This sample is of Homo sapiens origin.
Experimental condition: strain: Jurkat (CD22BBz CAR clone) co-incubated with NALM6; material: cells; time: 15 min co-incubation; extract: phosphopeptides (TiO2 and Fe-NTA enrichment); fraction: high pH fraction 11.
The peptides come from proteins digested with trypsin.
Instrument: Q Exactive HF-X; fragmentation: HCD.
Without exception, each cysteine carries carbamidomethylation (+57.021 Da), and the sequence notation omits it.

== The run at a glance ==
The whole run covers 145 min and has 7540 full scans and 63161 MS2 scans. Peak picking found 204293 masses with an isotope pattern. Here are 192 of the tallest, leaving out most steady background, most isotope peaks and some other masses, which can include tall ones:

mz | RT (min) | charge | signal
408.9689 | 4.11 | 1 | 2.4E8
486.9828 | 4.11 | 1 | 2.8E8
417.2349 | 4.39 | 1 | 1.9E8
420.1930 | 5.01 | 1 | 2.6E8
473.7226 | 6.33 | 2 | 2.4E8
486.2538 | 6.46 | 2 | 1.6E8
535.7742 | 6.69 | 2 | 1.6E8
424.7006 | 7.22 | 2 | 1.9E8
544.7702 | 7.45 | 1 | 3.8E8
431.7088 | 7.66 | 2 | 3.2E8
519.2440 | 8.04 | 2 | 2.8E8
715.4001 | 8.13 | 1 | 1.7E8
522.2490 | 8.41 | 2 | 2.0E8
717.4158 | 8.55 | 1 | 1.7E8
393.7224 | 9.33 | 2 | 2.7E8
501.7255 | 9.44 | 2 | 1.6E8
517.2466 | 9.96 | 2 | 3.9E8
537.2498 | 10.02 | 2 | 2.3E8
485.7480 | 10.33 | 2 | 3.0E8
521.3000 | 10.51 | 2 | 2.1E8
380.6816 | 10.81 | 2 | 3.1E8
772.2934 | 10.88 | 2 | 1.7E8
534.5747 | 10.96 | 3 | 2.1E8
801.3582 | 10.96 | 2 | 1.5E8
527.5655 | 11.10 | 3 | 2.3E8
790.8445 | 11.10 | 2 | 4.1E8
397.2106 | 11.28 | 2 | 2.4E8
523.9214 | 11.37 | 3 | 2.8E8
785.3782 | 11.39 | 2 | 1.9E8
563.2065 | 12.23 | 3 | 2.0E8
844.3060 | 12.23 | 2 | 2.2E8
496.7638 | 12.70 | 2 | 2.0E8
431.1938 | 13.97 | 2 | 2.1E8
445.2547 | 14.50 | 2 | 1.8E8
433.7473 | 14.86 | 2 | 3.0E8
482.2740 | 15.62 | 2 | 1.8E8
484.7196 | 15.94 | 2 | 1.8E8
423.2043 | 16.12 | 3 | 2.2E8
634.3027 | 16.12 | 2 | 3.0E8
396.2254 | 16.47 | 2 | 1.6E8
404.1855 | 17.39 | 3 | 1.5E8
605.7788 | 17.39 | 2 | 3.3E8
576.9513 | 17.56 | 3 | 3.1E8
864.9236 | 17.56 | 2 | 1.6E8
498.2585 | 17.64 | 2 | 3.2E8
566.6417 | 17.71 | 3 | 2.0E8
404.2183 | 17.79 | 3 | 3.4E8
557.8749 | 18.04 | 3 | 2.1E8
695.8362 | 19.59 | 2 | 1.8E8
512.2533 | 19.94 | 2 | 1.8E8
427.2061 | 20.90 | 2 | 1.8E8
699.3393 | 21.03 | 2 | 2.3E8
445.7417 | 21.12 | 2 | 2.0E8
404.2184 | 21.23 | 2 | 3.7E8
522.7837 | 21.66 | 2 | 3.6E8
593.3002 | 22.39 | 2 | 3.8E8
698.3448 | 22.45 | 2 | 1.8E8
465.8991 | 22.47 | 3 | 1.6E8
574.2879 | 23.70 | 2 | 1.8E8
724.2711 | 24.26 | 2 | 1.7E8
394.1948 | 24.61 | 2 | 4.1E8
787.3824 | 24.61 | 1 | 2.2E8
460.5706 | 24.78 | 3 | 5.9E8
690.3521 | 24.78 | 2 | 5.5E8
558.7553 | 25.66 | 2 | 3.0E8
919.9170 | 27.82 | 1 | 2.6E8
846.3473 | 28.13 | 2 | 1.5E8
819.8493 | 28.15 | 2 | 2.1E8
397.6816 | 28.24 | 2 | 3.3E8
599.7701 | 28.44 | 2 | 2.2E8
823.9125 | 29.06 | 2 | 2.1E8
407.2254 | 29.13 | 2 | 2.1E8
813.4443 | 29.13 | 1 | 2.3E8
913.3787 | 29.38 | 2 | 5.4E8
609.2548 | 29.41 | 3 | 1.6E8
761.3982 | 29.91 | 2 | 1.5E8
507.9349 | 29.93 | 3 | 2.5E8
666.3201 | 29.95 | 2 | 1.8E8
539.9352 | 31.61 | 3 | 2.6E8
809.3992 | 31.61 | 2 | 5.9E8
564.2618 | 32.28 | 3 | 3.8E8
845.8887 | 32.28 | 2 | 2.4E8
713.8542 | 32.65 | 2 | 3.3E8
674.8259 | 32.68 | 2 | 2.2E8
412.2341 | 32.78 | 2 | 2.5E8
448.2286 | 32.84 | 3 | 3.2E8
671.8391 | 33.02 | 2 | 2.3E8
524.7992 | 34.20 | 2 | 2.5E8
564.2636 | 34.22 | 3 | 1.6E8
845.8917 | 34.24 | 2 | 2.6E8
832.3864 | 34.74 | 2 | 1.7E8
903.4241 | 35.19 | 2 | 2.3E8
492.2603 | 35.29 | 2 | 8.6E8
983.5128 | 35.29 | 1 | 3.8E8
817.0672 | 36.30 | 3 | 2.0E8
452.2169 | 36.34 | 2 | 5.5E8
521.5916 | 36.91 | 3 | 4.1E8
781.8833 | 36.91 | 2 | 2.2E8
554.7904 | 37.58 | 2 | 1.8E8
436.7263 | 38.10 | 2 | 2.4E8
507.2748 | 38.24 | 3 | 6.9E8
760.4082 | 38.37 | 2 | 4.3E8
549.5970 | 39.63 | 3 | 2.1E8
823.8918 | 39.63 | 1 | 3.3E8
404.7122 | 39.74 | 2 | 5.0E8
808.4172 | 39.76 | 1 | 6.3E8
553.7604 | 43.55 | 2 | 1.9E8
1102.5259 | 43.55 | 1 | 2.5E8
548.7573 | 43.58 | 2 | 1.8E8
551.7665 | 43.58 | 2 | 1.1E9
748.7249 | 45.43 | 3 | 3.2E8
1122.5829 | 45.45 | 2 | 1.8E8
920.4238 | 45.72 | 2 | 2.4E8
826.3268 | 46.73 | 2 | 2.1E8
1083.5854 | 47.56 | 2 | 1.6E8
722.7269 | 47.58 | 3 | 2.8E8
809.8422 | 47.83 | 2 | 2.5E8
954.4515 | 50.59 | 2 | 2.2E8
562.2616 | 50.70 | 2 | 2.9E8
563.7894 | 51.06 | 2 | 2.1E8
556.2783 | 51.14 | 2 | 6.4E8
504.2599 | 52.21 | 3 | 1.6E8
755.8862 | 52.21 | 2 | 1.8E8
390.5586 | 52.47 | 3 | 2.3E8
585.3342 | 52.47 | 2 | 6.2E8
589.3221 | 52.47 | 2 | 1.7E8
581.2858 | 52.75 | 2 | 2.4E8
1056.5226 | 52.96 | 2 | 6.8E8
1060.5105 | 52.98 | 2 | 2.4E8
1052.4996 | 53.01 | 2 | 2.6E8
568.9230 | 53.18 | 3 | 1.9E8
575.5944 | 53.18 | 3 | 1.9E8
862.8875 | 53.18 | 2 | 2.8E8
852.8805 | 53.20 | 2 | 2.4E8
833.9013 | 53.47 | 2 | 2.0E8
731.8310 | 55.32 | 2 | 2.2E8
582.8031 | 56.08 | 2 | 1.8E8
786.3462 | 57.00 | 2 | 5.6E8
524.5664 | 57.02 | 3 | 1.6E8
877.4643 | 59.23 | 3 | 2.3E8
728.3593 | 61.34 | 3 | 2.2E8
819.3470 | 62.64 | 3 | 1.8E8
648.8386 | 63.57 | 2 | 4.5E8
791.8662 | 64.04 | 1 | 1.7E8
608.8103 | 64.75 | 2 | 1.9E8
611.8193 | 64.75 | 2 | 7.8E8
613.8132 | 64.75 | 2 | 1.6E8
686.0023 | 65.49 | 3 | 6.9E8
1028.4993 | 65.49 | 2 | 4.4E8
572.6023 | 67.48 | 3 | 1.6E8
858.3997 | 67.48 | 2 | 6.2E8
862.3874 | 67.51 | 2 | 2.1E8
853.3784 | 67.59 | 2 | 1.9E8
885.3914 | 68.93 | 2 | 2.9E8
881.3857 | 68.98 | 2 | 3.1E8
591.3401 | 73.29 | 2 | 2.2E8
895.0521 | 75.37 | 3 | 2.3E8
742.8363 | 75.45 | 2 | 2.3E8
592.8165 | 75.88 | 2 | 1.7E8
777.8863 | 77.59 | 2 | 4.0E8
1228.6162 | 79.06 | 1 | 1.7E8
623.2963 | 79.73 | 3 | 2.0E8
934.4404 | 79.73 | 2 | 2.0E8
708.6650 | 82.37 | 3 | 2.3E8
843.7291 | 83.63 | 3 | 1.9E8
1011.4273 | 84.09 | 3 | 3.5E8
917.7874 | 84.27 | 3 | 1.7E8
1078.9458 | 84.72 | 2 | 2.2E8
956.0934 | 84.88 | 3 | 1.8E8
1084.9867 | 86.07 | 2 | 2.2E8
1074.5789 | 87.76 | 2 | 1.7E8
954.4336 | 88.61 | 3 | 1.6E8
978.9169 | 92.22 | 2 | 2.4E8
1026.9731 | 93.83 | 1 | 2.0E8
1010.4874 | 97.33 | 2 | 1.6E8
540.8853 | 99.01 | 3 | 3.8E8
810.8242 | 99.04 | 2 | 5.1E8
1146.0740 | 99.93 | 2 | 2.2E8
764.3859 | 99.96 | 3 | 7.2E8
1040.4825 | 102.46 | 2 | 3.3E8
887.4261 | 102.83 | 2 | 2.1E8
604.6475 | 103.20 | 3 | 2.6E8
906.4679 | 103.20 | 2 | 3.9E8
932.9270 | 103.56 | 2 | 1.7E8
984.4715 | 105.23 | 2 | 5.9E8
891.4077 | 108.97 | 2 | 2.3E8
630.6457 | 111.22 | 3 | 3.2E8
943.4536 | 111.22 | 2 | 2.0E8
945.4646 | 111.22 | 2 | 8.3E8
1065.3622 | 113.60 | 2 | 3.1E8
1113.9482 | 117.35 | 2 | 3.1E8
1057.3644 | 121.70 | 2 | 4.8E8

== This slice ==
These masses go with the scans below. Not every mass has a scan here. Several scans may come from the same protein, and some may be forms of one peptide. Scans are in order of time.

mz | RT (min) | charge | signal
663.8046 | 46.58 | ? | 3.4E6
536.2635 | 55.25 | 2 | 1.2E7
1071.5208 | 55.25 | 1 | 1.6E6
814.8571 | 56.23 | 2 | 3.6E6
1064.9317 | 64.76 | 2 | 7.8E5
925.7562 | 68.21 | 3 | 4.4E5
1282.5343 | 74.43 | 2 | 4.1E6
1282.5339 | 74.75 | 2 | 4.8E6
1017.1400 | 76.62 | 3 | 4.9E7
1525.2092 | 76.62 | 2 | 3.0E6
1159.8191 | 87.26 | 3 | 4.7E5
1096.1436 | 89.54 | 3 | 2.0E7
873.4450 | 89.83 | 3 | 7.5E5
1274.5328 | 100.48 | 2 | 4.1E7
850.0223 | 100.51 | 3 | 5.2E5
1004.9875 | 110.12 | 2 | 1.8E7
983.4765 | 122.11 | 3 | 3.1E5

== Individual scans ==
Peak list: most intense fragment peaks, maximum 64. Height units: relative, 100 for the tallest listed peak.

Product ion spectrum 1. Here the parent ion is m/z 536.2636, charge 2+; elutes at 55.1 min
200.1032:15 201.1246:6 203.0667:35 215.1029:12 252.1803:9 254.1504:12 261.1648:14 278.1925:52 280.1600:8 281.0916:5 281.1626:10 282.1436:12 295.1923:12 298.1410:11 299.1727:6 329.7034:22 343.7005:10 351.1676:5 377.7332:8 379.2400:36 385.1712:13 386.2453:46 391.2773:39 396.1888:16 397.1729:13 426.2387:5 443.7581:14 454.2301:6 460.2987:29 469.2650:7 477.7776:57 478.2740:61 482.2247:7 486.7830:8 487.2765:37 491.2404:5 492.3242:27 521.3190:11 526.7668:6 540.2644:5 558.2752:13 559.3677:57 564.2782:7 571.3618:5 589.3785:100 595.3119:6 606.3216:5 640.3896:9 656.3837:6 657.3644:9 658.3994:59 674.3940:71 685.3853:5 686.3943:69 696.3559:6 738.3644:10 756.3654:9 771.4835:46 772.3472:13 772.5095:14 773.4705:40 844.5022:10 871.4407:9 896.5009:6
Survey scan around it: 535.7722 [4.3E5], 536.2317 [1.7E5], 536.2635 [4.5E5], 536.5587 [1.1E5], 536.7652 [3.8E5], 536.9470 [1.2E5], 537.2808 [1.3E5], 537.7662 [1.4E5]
Proposed sequence: SDIS(ph)PLTPR(+6) (99%)
Peak annotations:
mz,ion
589.3785,y5+
658.3994,y6-H3PO4+
278.1925,y2+
771.4835,y7-H3PO4+
386.2453,y7-H3PO4++
487.2765,precursor-H3PO4++
379.2400,y3+
203.0667,b2+
492.3242,y4+
329.7034,y6-H3PO4++
443.7581,y8-H3PO4++
261.1648,y2-NH3+
385.1712,b4-H3PO4+
295.1923,y5++
298.1410,b3-H2O+
738.3644,y6-H2O+
482.2247,b5-H3PO4+
595.3119,b6-H3PO4+
696.3559,b7-H3PO4+
571.3618,y5-H2O+
281.0916,int(IS(ph))

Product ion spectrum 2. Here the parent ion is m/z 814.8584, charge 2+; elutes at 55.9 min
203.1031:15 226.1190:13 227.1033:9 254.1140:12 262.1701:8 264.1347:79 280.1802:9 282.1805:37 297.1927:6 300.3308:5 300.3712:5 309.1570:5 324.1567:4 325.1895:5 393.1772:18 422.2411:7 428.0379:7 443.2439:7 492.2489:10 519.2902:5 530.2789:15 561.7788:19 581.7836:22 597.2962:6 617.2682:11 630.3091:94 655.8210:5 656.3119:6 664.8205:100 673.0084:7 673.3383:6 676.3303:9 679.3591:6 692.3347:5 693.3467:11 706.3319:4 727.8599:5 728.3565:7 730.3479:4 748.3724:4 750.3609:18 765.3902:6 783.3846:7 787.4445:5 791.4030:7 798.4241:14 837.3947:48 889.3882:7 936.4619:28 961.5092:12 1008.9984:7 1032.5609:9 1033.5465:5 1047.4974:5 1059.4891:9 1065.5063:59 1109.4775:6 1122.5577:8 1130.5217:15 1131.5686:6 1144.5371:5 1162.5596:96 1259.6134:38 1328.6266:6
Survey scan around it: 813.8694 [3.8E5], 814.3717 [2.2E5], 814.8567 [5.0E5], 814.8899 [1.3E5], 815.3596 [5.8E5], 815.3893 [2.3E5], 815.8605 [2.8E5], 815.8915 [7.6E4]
Proposed sequence: TTS(ph)PPEVSGYSYEK(+4) (99%)
Peak annotations:
mz,ion
664.8205,y12-H3PO4++
1162.5596,y10+
630.3091,y11++
1065.5063,y9+
837.3947,y7+
1259.6134,y11+
936.4619,y8+
581.7836,y10++
750.3609,y6+
203.1031,b2+
530.2789,y4+
693.3467,y5+
227.1033,int(PE)
280.1802,y2+
262.1701,y2-H2O+
443.2439,y3+
1328.6266,y12-H3PO4+
1047.4974,y9-H2O+
324.1567,int(PPE)

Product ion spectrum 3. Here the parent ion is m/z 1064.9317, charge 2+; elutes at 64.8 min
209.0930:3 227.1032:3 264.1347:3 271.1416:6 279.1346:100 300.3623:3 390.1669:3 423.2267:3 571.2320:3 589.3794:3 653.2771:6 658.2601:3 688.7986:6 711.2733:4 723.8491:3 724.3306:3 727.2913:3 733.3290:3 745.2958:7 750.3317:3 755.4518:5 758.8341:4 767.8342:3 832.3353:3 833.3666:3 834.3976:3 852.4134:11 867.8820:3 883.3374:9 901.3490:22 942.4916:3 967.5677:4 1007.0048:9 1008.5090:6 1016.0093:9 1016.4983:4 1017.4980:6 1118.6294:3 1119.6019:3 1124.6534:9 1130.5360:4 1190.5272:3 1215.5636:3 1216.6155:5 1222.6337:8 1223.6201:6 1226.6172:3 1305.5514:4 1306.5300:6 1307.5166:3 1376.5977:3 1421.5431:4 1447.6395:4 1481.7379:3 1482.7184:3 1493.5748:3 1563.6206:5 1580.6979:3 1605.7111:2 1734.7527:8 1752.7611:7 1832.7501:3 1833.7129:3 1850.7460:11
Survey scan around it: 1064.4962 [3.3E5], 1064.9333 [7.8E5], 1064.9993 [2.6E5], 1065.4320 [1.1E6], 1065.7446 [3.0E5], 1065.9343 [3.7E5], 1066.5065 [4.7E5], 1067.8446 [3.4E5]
Proposed sequence: TATCHSSSS(ph)PPIDAASAEPY (85%)
Peak annotations:
mz,ion
279.1346,y2+
901.3490,b9-H3PO4+
1850.7460,b18+
1752.7611,b18-H3PO4+
745.2958,b7+
1306.5300,b12+
1563.6206,b15+
1421.5431,b13+
711.2733,b13++
1130.5360,y11+
390.1669,y3-H2O+
209.0930,int(EP-H2O)
832.3353,b8+
733.3290,b15-H3PO4++
727.2913,b7-H2O+
571.2320,b5+
658.2601,b6+
423.2267,int(PPID)
1832.7501,b18-H2O+
227.1032,int(EP)

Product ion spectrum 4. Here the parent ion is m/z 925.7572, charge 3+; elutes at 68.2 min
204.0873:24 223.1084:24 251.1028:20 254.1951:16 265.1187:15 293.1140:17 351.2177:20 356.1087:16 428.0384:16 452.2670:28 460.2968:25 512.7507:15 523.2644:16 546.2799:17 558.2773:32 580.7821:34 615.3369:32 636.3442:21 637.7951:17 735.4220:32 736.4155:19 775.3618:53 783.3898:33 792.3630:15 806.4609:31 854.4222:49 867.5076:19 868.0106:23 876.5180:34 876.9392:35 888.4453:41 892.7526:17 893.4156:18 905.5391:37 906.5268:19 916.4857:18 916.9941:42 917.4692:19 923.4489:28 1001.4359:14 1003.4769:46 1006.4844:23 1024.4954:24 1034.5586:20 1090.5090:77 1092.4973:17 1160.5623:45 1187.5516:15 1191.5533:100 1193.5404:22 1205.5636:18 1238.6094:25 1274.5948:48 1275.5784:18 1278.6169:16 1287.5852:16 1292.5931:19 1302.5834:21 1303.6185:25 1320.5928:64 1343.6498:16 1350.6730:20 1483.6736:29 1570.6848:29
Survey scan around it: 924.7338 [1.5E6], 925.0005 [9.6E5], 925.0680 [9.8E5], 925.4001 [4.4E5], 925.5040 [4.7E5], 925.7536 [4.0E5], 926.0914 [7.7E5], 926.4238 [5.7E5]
Proposed sequence: ITR(+6)T(ph)PQASTYSYETSDLCYTAEK(+4) (60%); alternatively IT(ph)R(+6)TPQASTYSYETSDLCYTAEK(+4) (35%)
Peak annotations under the best match:
mz,ion
1191.5533,y10+
1090.5090,y9+
1320.5928,y11+
775.3618,y6+
854.4222,b7+
1274.5948,b11-H2O+
1003.4769,y8+
888.4453,y7+
783.3898,b6+
558.2773,b4+
615.3369,y5+
1570.6848,y13+
1483.6736,y12+
923.4489,b8-H2O+
452.2670,y4+
460.2968,b4-H3PO4+
1024.4954,b9-H2O+
223.1084,int(YS-CO)
1302.5834,y11-H2O+
251.1028,int(YS)
351.2177,y3+
1292.5931,b11+
1275.5784,b11-NH3+
1205.5636,b10+
293.1140,int(YE)
637.7951,b11-H2O++
512.7507,b9-H2O++
265.1187,int(TY)
1187.5516,b10-H2O+

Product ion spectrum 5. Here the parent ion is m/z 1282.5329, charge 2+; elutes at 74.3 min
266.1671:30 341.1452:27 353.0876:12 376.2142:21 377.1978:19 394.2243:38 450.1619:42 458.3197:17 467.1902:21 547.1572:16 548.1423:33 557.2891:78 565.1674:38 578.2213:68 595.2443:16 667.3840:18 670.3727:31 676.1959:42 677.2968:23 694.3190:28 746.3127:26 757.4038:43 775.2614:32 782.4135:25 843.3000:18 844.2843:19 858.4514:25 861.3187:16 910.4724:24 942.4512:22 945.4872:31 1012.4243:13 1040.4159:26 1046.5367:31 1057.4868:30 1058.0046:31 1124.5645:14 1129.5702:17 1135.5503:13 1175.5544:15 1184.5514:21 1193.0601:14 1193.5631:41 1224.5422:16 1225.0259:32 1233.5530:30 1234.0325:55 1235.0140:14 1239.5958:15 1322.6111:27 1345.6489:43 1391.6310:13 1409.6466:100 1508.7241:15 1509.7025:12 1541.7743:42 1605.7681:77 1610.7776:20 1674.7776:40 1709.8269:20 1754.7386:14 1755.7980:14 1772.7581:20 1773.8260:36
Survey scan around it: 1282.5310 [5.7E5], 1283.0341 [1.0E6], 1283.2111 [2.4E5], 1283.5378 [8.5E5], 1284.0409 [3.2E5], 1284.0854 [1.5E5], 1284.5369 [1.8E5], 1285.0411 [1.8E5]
Proposed sequence: QGS(ph)PDQVS(ph)PVSEM(ox)TSTSLYQDK(+4) (99%)
Peak annotations:
mz,ion
1409.6466,y12+
557.2891,y4+
1605.7681,y14+
757.4038,y6+
1345.6489,y12-CH4SO+
1541.7743,y14-CH4SO+
676.1959,b6-NH3+
1193.5631,y10+
1674.7776,y15-H3PO4+
565.1674,b5+
394.2243,y3+
548.1423,b5-NH3+
775.2614,b7-NH3+
1046.5367,y9+
670.3727,y5+
945.4872,y8+
1233.5530,precursor-H3PO4++
266.1671,y2+
694.3190,b7-H3PO4+
1322.6111,y11+
341.1452,int(PDQ)
858.4514,y7+
467.1902,b5-H3PO4+
376.2142,y3-H2O+
1772.7581,y15+
377.1978,y3-NH3+
1129.5702,y10-CH4SO+
861.3187,b8-H3PO4+
595.2443,b6-H3PO4+
547.1572,b5-H2O+
1175.5544,y10-H2O+
1508.7241,y13+
1754.7386,y15-H2O+
1391.6310,y12-H2O+
353.0876,b3+

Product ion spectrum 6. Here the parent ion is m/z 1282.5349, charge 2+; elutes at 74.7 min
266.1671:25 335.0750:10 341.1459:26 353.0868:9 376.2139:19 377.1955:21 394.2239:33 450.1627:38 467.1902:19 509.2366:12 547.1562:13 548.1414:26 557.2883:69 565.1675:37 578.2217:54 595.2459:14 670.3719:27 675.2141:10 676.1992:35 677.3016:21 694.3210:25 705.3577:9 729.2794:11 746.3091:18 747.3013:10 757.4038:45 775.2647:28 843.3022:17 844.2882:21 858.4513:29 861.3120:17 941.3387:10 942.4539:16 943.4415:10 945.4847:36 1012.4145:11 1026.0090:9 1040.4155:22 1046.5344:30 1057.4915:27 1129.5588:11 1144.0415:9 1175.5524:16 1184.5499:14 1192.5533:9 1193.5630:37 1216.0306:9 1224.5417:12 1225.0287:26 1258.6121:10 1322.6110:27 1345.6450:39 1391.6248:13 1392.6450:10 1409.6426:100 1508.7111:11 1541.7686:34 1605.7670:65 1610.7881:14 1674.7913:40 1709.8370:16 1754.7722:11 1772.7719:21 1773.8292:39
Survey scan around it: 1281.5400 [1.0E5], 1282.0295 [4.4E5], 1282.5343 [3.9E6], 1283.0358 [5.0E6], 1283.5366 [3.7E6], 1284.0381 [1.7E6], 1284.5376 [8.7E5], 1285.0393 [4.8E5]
The same precursor as scan 5 and at about the same time. Recurring here: scan 5's y8+, y9+, y10+, y11+, y12+, y13+, y14+ and y15+.
Proposed sequence: QGS(ph)PDQVS(ph)PVSEM(ox)TSTSLYQDK(+4) (99%)
Peak annotations:
mz,ion
1409.6426,y12+
557.2883,y4+
1605.7670,y14+
757.4038,y6+
1674.7913,y15-H3PO4+
1345.6450,y12-CH4SO+
565.1675,b5+
1193.5630,y10+
945.4847,y8+
676.1992,b6-NH3+
1541.7686,y14-CH4SO+
394.2239,y3+
1046.5344,y9+
858.4513,y7+
775.2647,b7-NH3+
1057.4915,y19-H3PO4++
670.3719,y5+
1322.6110,y11+
341.1459,int(PDQ)
548.1414,b5-NH3+
266.1671,y2+
694.3210,b7-H3PO4+
1772.7719,y15+
377.1955,y3-NH3+
467.1902,b5-H3PO4+
376.2139,y3-H2O+
861.3120,b8-H3PO4+
1175.5524,y10-H2O+
595.2459,b6-H3PO4+
1391.6248,y12-H2O+
547.1562,b5-H2O+
1508.7111,y13+
335.0750,b3-H2O+
1258.6121,y11-CH4SO+
675.2141,b6-H2O+
353.0868,b3+

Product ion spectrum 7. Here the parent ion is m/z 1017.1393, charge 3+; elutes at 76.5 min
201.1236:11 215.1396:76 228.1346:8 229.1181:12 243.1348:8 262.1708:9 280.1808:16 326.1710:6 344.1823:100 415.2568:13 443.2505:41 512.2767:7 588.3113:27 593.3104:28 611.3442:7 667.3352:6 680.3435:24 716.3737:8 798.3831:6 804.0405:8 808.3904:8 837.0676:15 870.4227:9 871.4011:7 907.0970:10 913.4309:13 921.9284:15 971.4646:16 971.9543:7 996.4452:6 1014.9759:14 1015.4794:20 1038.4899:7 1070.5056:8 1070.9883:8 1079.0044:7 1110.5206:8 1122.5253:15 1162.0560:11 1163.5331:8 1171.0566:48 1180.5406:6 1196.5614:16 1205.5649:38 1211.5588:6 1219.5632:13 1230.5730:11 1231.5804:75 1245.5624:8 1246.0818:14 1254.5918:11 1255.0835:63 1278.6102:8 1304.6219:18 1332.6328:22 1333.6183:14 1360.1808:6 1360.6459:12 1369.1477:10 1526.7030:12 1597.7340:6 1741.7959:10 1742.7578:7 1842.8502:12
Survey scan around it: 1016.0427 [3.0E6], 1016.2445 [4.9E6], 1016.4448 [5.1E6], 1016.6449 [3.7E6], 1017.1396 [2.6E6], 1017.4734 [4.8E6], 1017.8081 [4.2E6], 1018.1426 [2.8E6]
Proposed sequence: TLEVVS(ph)PSQSVTGSAGHTPYYQSPTDEK(+4) (99%)
Peak annotations:
mz,ion
344.1823,b3+
215.1396,b2+
1231.5804,y10+
1255.0835,y24-H3PO4++
1171.0566,y22++
443.2505,b4+
1205.5649,y23-H3PO4++
593.3104,y5+
680.3435,y6+
1332.6328,y11+
1015.4794,y19++ isotope
1304.6219,y25-H3PO4++
971.4646,y8+
280.1808,y2+
1122.5253,y21++
921.9284,y17++
1014.9759,y19++
415.2568,a4+
229.1181,int(EV)
1526.7030,y13+
1842.8502,y17+
201.1236,int(VT)
1162.0560,y22-H2O++
1741.7959,y16+
1369.1477,y26-H3PO4++
262.1708,y2-H2O+
1070.5056,y20-NH3++
243.1348,int(LE)
808.3904,y7+
871.4011,y16++
611.3442,b6-H3PO4+
1079.0044,y20++
1597.7340,y14+
326.1710,b3-H2O+

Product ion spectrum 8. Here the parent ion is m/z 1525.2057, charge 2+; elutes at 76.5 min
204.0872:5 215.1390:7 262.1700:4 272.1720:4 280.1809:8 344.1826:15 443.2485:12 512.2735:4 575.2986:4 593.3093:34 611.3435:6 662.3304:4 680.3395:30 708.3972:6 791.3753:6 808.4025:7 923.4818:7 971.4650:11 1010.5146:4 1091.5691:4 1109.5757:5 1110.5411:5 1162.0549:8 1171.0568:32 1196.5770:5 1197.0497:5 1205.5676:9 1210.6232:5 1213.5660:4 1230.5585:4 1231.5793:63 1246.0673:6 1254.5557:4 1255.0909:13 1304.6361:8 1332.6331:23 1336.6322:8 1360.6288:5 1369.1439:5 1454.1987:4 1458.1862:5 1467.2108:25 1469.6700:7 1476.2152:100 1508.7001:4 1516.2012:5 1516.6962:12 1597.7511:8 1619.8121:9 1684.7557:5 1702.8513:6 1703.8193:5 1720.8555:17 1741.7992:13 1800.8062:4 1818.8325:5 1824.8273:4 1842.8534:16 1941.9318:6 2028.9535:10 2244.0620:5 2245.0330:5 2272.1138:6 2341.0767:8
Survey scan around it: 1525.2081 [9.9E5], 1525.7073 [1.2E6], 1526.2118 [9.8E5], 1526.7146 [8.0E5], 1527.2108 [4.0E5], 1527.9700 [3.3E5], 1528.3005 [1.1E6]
Same neutral mass as scan 7, in a different charge state and at about the same time. Shared peaks include that scan's y7+, y8+, y10+, y11+, y14+, y16+, y17+ and y22++.
Proposed sequence: TLEVVS(ph)PSQSVTGSAGHTPYYQSPTDEK(+4) (98%)
Peak annotations:
mz,ion
1476.2152,precursor-H3PO4++
1231.5793,y10+
593.3093,y5+
1171.0568,y22++
680.3395,y6+
1332.6331,y11+
1720.8555,b18-H3PO4+
1842.8534,y17+
344.1826,b3+
1255.0909,y24-H3PO4++
1741.7992,y16+
1516.6962,precursor-NH3++
443.2485,b4+
971.4650,y8+
2028.9535,y19+
1619.8121,b17-H3PO4+
1205.5676,y23-H3PO4++
2341.0767,y22+
1304.6361,y25-H3PO4++
1597.7511,y14+
1336.6322,b26-H3PO4++
1162.0549,y22-H2O++
280.1809,y2+
1469.6700,y12+
808.4025,y7+
923.4818,b9-H3PO4+
215.1390,b2+
1941.9318,y18+
791.3753,y7-NH3+
2272.1138,b22-H3PO4+
611.3435,b6-H3PO4+
708.3972,b7-H3PO4+
1684.7557,y15+
1516.2012,precursor-H2O++
1210.6232,b12-H3PO4+
2244.0620,y21+
1369.1439,y26-H3PO4++
1818.8325,b18+
1109.5757,b11-H3PO4+
575.2986,y5-H2O+
1213.5660,y10-H2O+
1254.5557,y23++
662.3304,y6-H2O+
1824.8273,y17-H2O+
1800.8062,b18-H2O+
262.1700,y2-H2O+
1508.7001,y13-H2O+
1010.5146,b10-H3PO4+

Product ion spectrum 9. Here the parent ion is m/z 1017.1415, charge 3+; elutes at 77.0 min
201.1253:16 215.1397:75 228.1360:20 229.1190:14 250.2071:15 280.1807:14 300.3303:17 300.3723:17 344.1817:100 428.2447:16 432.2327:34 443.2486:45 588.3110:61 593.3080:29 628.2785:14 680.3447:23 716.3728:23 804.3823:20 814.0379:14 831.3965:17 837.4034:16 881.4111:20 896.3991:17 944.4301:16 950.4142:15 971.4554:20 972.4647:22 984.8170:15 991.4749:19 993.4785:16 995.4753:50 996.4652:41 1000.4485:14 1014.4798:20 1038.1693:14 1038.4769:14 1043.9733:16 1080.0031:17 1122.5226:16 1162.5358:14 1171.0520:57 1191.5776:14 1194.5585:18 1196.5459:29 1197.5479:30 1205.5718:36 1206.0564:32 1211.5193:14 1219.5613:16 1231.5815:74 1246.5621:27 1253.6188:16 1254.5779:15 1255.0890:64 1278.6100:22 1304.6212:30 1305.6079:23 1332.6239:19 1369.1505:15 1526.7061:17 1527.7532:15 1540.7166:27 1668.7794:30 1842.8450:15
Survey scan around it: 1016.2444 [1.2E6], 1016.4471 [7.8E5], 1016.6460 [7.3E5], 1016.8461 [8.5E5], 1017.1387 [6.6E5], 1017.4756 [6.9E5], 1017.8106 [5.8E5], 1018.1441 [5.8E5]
The same neutral mass as scan 8, in a different charge state and at about the same time. Recurring here: scan 8's y2+, y5+, y6+, y8+, y10+, y11+, y17+ and y22++.
Proposed sequence: TLEVVS(ph)PSQSVTGSAGHTPYYQSPTDEK(+4) (99%)
Peak annotations:
mz,ion
344.1817,b3+
215.1397,b2+
1231.5815,y10+
1255.0890,y24-H3PO4++
1171.0520,y22++
443.2486,b4+
1205.5718,y23-H3PO4++
1304.6212,y25-H3PO4++
593.3080,y5+
680.3447,y6+
972.4647,y8+ isotope
971.4554,y8+
1332.6239,y11+
1526.7061,y13+
201.1253,int(VT)
1122.5226,y21++
1842.8450,y17+
1369.1505,y26-H3PO4++
229.1190,int(EV)
1162.5358,y22-NH3++
280.1807,y2+

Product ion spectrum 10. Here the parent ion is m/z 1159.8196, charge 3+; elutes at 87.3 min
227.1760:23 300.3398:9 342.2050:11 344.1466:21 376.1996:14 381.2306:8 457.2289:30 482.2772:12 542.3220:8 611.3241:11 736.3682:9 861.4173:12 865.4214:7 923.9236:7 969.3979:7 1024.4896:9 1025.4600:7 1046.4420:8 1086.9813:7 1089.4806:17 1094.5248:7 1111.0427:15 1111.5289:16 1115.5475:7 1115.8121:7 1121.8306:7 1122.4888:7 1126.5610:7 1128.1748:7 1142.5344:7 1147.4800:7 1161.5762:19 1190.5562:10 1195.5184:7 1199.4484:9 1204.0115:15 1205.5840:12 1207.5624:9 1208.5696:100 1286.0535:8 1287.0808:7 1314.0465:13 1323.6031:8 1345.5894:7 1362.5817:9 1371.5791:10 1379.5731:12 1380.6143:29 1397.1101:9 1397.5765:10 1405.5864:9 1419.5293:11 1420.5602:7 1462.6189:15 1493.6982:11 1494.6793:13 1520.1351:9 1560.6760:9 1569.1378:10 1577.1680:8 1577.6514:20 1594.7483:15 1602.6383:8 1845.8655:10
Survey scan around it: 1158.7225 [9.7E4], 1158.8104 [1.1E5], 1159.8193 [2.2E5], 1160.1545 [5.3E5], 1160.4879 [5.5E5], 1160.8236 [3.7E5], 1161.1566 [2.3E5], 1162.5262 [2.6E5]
Proposed sequence: LLDDIS(ph)NGYDDSEDGGHTLGDPSYSYETTEK(+4) (95%)
Peak annotations:
mz,ion
1208.5696,y10+
457.2289,b4+
1380.6143,y12+
227.1760,b2+
344.1466,int(LDD)
1111.5289,y9+
1204.0115,y22++
1594.7483,y14+
1314.0465,y24++
482.2772,y4+
861.4173,y7+
342.2050,b3+
1493.6982,y13+
611.3241,y5+
1845.8655,y17+
1190.5562,y10-H2O+
1024.4896,y8+
1362.5817,y12-H2O+
1405.5864,y26-H3PO4++
381.2306,y3+
1323.6031,y11+
1577.1680,y29-H3PO4++
1195.5184,y22-NH3++

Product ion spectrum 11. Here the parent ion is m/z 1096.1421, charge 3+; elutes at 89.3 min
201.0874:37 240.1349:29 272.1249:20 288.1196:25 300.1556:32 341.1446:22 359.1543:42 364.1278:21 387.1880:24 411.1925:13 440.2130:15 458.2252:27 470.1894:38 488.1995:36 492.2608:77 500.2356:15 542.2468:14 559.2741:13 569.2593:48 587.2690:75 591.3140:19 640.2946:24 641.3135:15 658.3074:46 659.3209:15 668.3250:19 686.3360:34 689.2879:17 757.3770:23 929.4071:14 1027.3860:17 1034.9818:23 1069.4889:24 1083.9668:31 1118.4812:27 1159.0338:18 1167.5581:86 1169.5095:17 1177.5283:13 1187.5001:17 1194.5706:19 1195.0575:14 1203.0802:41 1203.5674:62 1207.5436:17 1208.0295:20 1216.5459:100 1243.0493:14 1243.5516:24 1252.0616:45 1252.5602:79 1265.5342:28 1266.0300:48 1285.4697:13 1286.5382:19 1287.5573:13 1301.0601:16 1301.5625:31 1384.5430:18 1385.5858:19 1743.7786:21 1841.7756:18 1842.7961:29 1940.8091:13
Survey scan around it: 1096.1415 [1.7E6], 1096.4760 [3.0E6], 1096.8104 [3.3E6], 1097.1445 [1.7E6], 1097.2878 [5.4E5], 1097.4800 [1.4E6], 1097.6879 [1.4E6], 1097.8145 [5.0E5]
Proposed sequence: VSAEAEVAPVS(ph)PEVTQEVVEEHCAS(ph)PEDK(+4) (90%)
Peak annotations:
mz,ion
1216.5459,y21-H3PO4++
1252.5602,y22-H3PO4++ isotope
492.2608,y4+
587.2690,b6+
569.2593,b6-H2O+
1266.0300,y21++ isotope
1252.0616,y22-H3PO4++
359.1543,int(TQE)
201.0874,int(AE)
686.3360,b7+
300.1556,int(AEV)
1083.9668,y18++
240.1349,b3-H2O+
1265.5342,y21++
1118.4812,y19-H3PO4++
458.2252,b5+
288.1196,int(SAE)
387.1880,b4+
1034.9818,y18-H3PO4++
757.3770,b8+
341.1446,int(TQE-H2O)
364.1278,int(PVS(ph))
1743.7786,y15-H3PO4+
272.1249,int(AEA)
668.3250,b7-H2O+
1384.5430,y11+
1841.7756,y15+
689.2879,int(PVS(ph)PEV)
1187.5001,y10-H3PO4+
1027.3860,y8+
440.2130,b5-H2O+
929.4071,y8-H3PO4+
559.2741,a6+
1285.4697,y10+

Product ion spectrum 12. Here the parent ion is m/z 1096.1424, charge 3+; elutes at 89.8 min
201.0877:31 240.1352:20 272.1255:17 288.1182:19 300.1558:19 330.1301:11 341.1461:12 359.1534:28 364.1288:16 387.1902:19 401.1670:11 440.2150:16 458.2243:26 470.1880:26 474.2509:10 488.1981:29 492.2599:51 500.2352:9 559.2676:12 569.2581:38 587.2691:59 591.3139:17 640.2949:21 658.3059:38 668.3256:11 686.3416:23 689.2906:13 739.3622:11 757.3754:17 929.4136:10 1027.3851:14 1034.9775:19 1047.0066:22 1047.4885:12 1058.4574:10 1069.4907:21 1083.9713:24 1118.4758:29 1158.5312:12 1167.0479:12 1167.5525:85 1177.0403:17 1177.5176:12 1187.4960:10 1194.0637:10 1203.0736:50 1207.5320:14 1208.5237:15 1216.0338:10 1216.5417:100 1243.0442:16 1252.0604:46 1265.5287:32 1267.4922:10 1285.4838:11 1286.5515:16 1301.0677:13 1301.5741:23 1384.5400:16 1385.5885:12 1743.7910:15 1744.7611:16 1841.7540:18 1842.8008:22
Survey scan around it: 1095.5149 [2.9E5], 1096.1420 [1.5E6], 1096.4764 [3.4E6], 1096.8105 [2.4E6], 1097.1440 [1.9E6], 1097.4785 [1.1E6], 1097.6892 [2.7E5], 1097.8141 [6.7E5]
Same precursor as scan 11 and at about the same time. Shared peaks include scan 11's b8+, y4+, y8+, y10+, y11+, y15+, y18++ and y21++.
Proposed sequence: VSAEAEVAPVS(ph)PEVTQEVVEEHCAS(ph)PEDK(+4) (99%)
Peak annotations:
mz,ion
1216.5417,y21-H3PO4++
587.2691,b6+
492.2599,y4+
1252.0604,y22-H3PO4++
569.2581,b6-H2O+
1265.5287,y21++
201.0877,int(AE)
1118.4758,y19-H3PO4++
458.2243,b5+
1083.9713,y18++
686.3416,b7+
1301.5741,y23-H3PO4++
240.1352,b3-H2O+
387.1902,b4+
300.1558,int(AEV)
1034.9775,y18-H3PO4++
288.1182,int(SAE)
1841.7540,y15+
272.1255,int(AEA)
757.3754,b8+
1286.5515,y11-H3PO4+
364.1288,int(PVS(ph))
1384.5400,y11+
440.2150,b5-H2O+
1743.7910,y15-H3PO4+
1027.3851,y8+
689.2906,int(PVS(ph)PEV)
1301.0677,y22++
1285.4838,y10+
739.3622,b8-H2O+
668.3256,b7-H2O+
330.1301,y5++
401.1670,int(AEAE)
1058.4574,y9-H3PO4+
474.2509,y4-H2O+
1187.4960,y10-H3PO4+
929.4136,y8-H3PO4+

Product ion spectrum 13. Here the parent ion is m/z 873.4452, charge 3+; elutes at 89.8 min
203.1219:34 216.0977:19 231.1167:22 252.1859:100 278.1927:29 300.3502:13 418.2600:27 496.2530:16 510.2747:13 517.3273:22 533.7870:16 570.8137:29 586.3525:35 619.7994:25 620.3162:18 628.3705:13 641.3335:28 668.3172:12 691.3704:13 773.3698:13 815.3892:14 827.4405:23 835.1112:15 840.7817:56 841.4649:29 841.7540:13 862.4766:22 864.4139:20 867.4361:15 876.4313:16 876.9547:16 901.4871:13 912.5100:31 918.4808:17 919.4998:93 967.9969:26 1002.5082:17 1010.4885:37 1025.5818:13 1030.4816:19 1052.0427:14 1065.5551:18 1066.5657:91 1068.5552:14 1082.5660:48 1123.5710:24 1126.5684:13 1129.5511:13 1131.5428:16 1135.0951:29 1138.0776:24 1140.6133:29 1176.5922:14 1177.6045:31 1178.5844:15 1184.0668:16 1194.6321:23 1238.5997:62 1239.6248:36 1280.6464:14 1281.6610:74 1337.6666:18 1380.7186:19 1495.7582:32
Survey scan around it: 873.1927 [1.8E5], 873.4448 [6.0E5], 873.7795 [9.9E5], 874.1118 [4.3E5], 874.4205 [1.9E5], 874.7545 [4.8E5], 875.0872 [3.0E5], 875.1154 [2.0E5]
Proposed sequence: K(+4)LGDVS(ph)PTQIDVSQFGSFK(+4)EDTK(+4) (99%)
Peak annotations:
mz,ion
252.1859,y2+
919.4998,y8+
1066.5657,y9+
1281.6610,y11+
1238.5997,b11+
840.7817,precursor-H3PO4+++
1010.4885,b9+
586.3525,b6-H3PO4+
1495.7582,y13+
1177.6045,y10-NH3+
912.5100,b9-H3PO4+
570.8137,b11-H3PO4++
1135.0951,b21-H3PO4++
1140.6133,b11-H3PO4+
641.3335,y11++
418.2600,b4+
967.9969,y17++
619.7994,b11++
1138.0776,y21-H3PO4++
1123.5710,b10+
1194.6321,y10+
862.4766,y7+
517.3273,b5+
864.4139,b8-H2O+
216.0977,int(SQ)
1380.7186,y12+
1337.6666,b12+
1002.5082,y18-H3PO4++
533.7870,y9++
496.2530,y4+
1184.0668,b21++
867.4361,precursor-H2O+++
1052.0427,y19-H3PO4++
628.3705,y5+
901.4871,y8-H2O+
1126.5684,b20++
1025.5818,b10-H3PO4+

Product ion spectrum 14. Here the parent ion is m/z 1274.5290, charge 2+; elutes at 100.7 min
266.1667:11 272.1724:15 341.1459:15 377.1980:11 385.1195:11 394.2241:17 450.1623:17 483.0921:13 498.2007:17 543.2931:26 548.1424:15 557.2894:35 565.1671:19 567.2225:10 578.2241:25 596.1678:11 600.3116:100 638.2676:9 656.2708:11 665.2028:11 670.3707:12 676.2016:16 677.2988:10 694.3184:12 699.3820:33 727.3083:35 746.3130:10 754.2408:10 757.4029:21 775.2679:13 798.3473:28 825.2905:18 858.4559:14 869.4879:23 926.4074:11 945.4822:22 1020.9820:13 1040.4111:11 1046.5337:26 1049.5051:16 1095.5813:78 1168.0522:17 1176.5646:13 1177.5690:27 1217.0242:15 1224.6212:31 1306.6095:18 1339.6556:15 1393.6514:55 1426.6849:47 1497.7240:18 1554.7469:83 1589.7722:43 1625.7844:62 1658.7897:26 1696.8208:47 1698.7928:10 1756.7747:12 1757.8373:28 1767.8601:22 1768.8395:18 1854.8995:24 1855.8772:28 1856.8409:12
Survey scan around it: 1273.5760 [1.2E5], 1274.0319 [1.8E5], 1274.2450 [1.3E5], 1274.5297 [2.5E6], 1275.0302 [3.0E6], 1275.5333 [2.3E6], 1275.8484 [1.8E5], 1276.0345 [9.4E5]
Against scan 5, this peptide measures about 16.01 Da lighter. Recurring here: that scan's y2+, y3+, y4+, y5+, y6+, y7+, y8+ and y9+. Moved by the same mass: scan 5's y10+ to 1177.5690, y11+ to 1306.6095, y12+ to 1393.6514, y14+ to 1589.7722, y15+ to 1756.7747.
Proposed sequence: QGS(ph)PDQVS(ph)PVSEMTSTSLYQDK(+4) (99%)
Peak annotations:
mz,ion
1393.6514,y12+
1589.7722,y14+
557.2894,y4+
1757.8373,y16-H3PO4+
1177.5690,y10+
1046.5337,y9+
1658.7897,y15-H3PO4+
945.4822,y8+
757.4029,y6+
565.1671,b5+
1306.6095,y11+
394.2241,y3+
676.2016,b6-NH3+
1049.5051,y19-H3PO4++
341.1459,int(PDQ)
548.1424,b5-NH3+
858.4559,y7+
775.2679,b7-NH3+
670.3707,y5+
694.3184,b7-H3PO4+
1756.7747,y15+
266.1667,y2+
377.1980,y3-NH3+

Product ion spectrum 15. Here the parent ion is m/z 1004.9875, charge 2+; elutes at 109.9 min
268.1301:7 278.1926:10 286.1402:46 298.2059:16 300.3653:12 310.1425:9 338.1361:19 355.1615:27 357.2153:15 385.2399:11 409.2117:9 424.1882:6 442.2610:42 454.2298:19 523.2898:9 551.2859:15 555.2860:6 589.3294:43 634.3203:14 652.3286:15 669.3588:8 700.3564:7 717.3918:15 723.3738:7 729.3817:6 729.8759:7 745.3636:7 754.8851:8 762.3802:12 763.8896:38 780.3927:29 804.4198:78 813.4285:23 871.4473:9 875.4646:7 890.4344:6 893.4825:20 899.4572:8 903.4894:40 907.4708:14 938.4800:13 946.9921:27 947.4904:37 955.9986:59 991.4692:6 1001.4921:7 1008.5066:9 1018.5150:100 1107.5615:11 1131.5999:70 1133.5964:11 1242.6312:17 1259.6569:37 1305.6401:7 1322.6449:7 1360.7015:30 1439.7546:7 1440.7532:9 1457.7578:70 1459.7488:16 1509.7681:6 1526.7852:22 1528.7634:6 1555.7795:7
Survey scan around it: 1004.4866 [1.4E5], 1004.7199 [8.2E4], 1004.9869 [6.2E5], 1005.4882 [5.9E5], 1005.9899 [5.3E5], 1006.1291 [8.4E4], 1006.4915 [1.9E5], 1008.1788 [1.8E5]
Proposed sequence: LGDVS(ph)PTQIDVSQFGSFK(+4) (99%)
Peak annotations:
mz,ion
1018.5150,y9+
804.4198,y7+
1457.7578,y13+
1131.5999,y10+
955.9986,precursor-H3PO4++
286.1402,b3+
589.3294,y5+
442.2610,y4+
903.4894,y8+
763.8896,y14-H3PO4++
1259.6569,y11+
1360.7015,y12+
780.3927,b8-H3PO4+
813.4285,y15-H3PO4++
1526.7852,y14-H3PO4+
893.4825,b9-H3PO4+
454.2298,b5-H3PO4+
1242.6312,y11-NH3+
298.2059,y2+
551.2859,b6-H3PO4+
717.3918,y6+
652.3286,b7-H3PO4+
385.2399,y3+
1107.5615,b11-H3PO4+
1008.5066,b10-H3PO4+
1440.7532,y13-H2O+ isotope
899.4572,y17-H3PO4++
268.1301,b3-H2O+
1439.7546,y13-H2O+
700.3564,y6-NH3+
1001.4921,y9-NH3+
729.3817,y13++

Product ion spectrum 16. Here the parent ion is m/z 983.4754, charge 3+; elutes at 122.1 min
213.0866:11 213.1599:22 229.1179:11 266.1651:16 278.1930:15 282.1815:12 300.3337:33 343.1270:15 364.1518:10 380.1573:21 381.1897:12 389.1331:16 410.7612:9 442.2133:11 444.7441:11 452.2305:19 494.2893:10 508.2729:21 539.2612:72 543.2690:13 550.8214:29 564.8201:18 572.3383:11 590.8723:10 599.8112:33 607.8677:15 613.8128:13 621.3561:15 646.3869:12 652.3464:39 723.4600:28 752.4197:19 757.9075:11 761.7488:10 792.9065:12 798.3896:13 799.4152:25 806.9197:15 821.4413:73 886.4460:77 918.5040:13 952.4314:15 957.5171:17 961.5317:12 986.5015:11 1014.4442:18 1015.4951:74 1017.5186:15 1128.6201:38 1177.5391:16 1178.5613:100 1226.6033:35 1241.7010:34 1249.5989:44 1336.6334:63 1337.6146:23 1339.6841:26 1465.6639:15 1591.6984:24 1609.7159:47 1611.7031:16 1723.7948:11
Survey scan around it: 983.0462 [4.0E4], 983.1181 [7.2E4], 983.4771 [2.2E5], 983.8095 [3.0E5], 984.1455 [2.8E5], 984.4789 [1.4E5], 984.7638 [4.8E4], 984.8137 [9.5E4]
Proposed sequence: VLS(ph)PLR(+6)S(ph)PPLIGSESAYESFLSADDK(+4) (99%)
Peak annotations:
mz,ion
1178.5613,y10+
886.4460,y8+
1015.4951,y9+
821.4413,b7-H3PO4+
539.2612,y5+
1336.6334,y12+
1609.7159,y15+
1249.5989,y11+
652.3464,y6+
1128.6201,b10-H3PO4+
1226.6033,b10+
1241.7010,b11-H3PO4+
1339.6841,b11+
799.4152,y7+
1591.6984,y15-H2O+
213.1599,b2+
508.2729,b9-H3PO4++
380.1573,b3+
452.2305,y4+
752.4197,b6+
564.8201,b10-H3PO4++
266.1651,y2+
389.1331,int(SADD)
621.3561,b11-H3PO4++
1465.6639,y13+
613.8128,b10++
918.5040,b8-H3PO4+
798.3896,b14-NH3++
282.1815,b3-H3PO4+
381.1897,y3+
757.9075,b14-H3PO4++
364.1518,int(AYE)

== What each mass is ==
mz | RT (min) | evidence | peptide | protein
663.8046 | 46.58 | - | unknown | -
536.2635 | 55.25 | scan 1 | SDIS(ph)PLTPR(+6) | MAP1B
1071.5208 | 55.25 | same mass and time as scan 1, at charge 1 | SDIS(ph)PLTPR(+6) | MAP1B
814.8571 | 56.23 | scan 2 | TTS(ph)PPEVSGYSYEK(+4) | MAP1B
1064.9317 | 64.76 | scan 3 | TATCHSSSS(ph)PPIDAASAEPY | MAP1B
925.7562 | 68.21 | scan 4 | ITR(+6)T(ph)PQASTYSYETSDLCYTAEK(+4) (site uncertain) | MAP1B
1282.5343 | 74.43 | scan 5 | QGS(ph)PDQVS(ph)PVSEM(ox)TSTSLYQDK(+4) | MAP1B
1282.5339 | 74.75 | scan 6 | QGS(ph)PDQVS(ph)PVSEM(ox)TSTSLYQDK(+4) | MAP1B
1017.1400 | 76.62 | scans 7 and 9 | TLEVVS(ph)PSQSVTGSAGHTPYYQSPTDEK(+4) | MAP1B
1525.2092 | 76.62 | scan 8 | TLEVVS(ph)PSQSVTGSAGHTPYYQSPTDEK(+4) | MAP1B
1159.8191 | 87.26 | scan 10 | LLDDIS(ph)NGYDDSEDGGHTLGDPSYSYETTEK(+4) | MAP1B
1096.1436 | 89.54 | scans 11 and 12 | VSAEAEVAPVS(ph)PEVTQEVVEEHCAS(ph)PEDK(+4) | MAP1B
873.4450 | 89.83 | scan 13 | K(+4)LGDVS(ph)PTQIDVSQFGSFK(+4)EDTK(+4) | MAP1B
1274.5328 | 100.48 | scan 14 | QGS(ph)PDQVS(ph)PVSEMTSTSLYQDK(+4) | MAP1B
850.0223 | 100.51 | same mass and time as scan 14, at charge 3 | QGS(ph)PDQVS(ph)PVSEMTSTSLYQDK(+4) | MAP1B
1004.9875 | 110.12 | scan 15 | LGDVS(ph)PTQIDVSQFGSFK(+4) | MAP1B
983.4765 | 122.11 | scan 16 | VLS(ph)PLR(+6)S(ph)PPLIGSESAYESFLSADDK(+4) | MAP1B

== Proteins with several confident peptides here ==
- Scans 1, 2, 3, 4, 5, 6, 7, 8, 9, 10, 11, 12, 13, 14, 15 and 16: 11 peptides of Microtubule-associated protein 1B (MAP1B, P46821). These scans cover residues 1288-1344, 1394-1419, 1436-1457, 1496-1518, 1782-1790, 1811-1830, 1963-1976, 1983-2013 and 2048-2070 of its 2468 residues.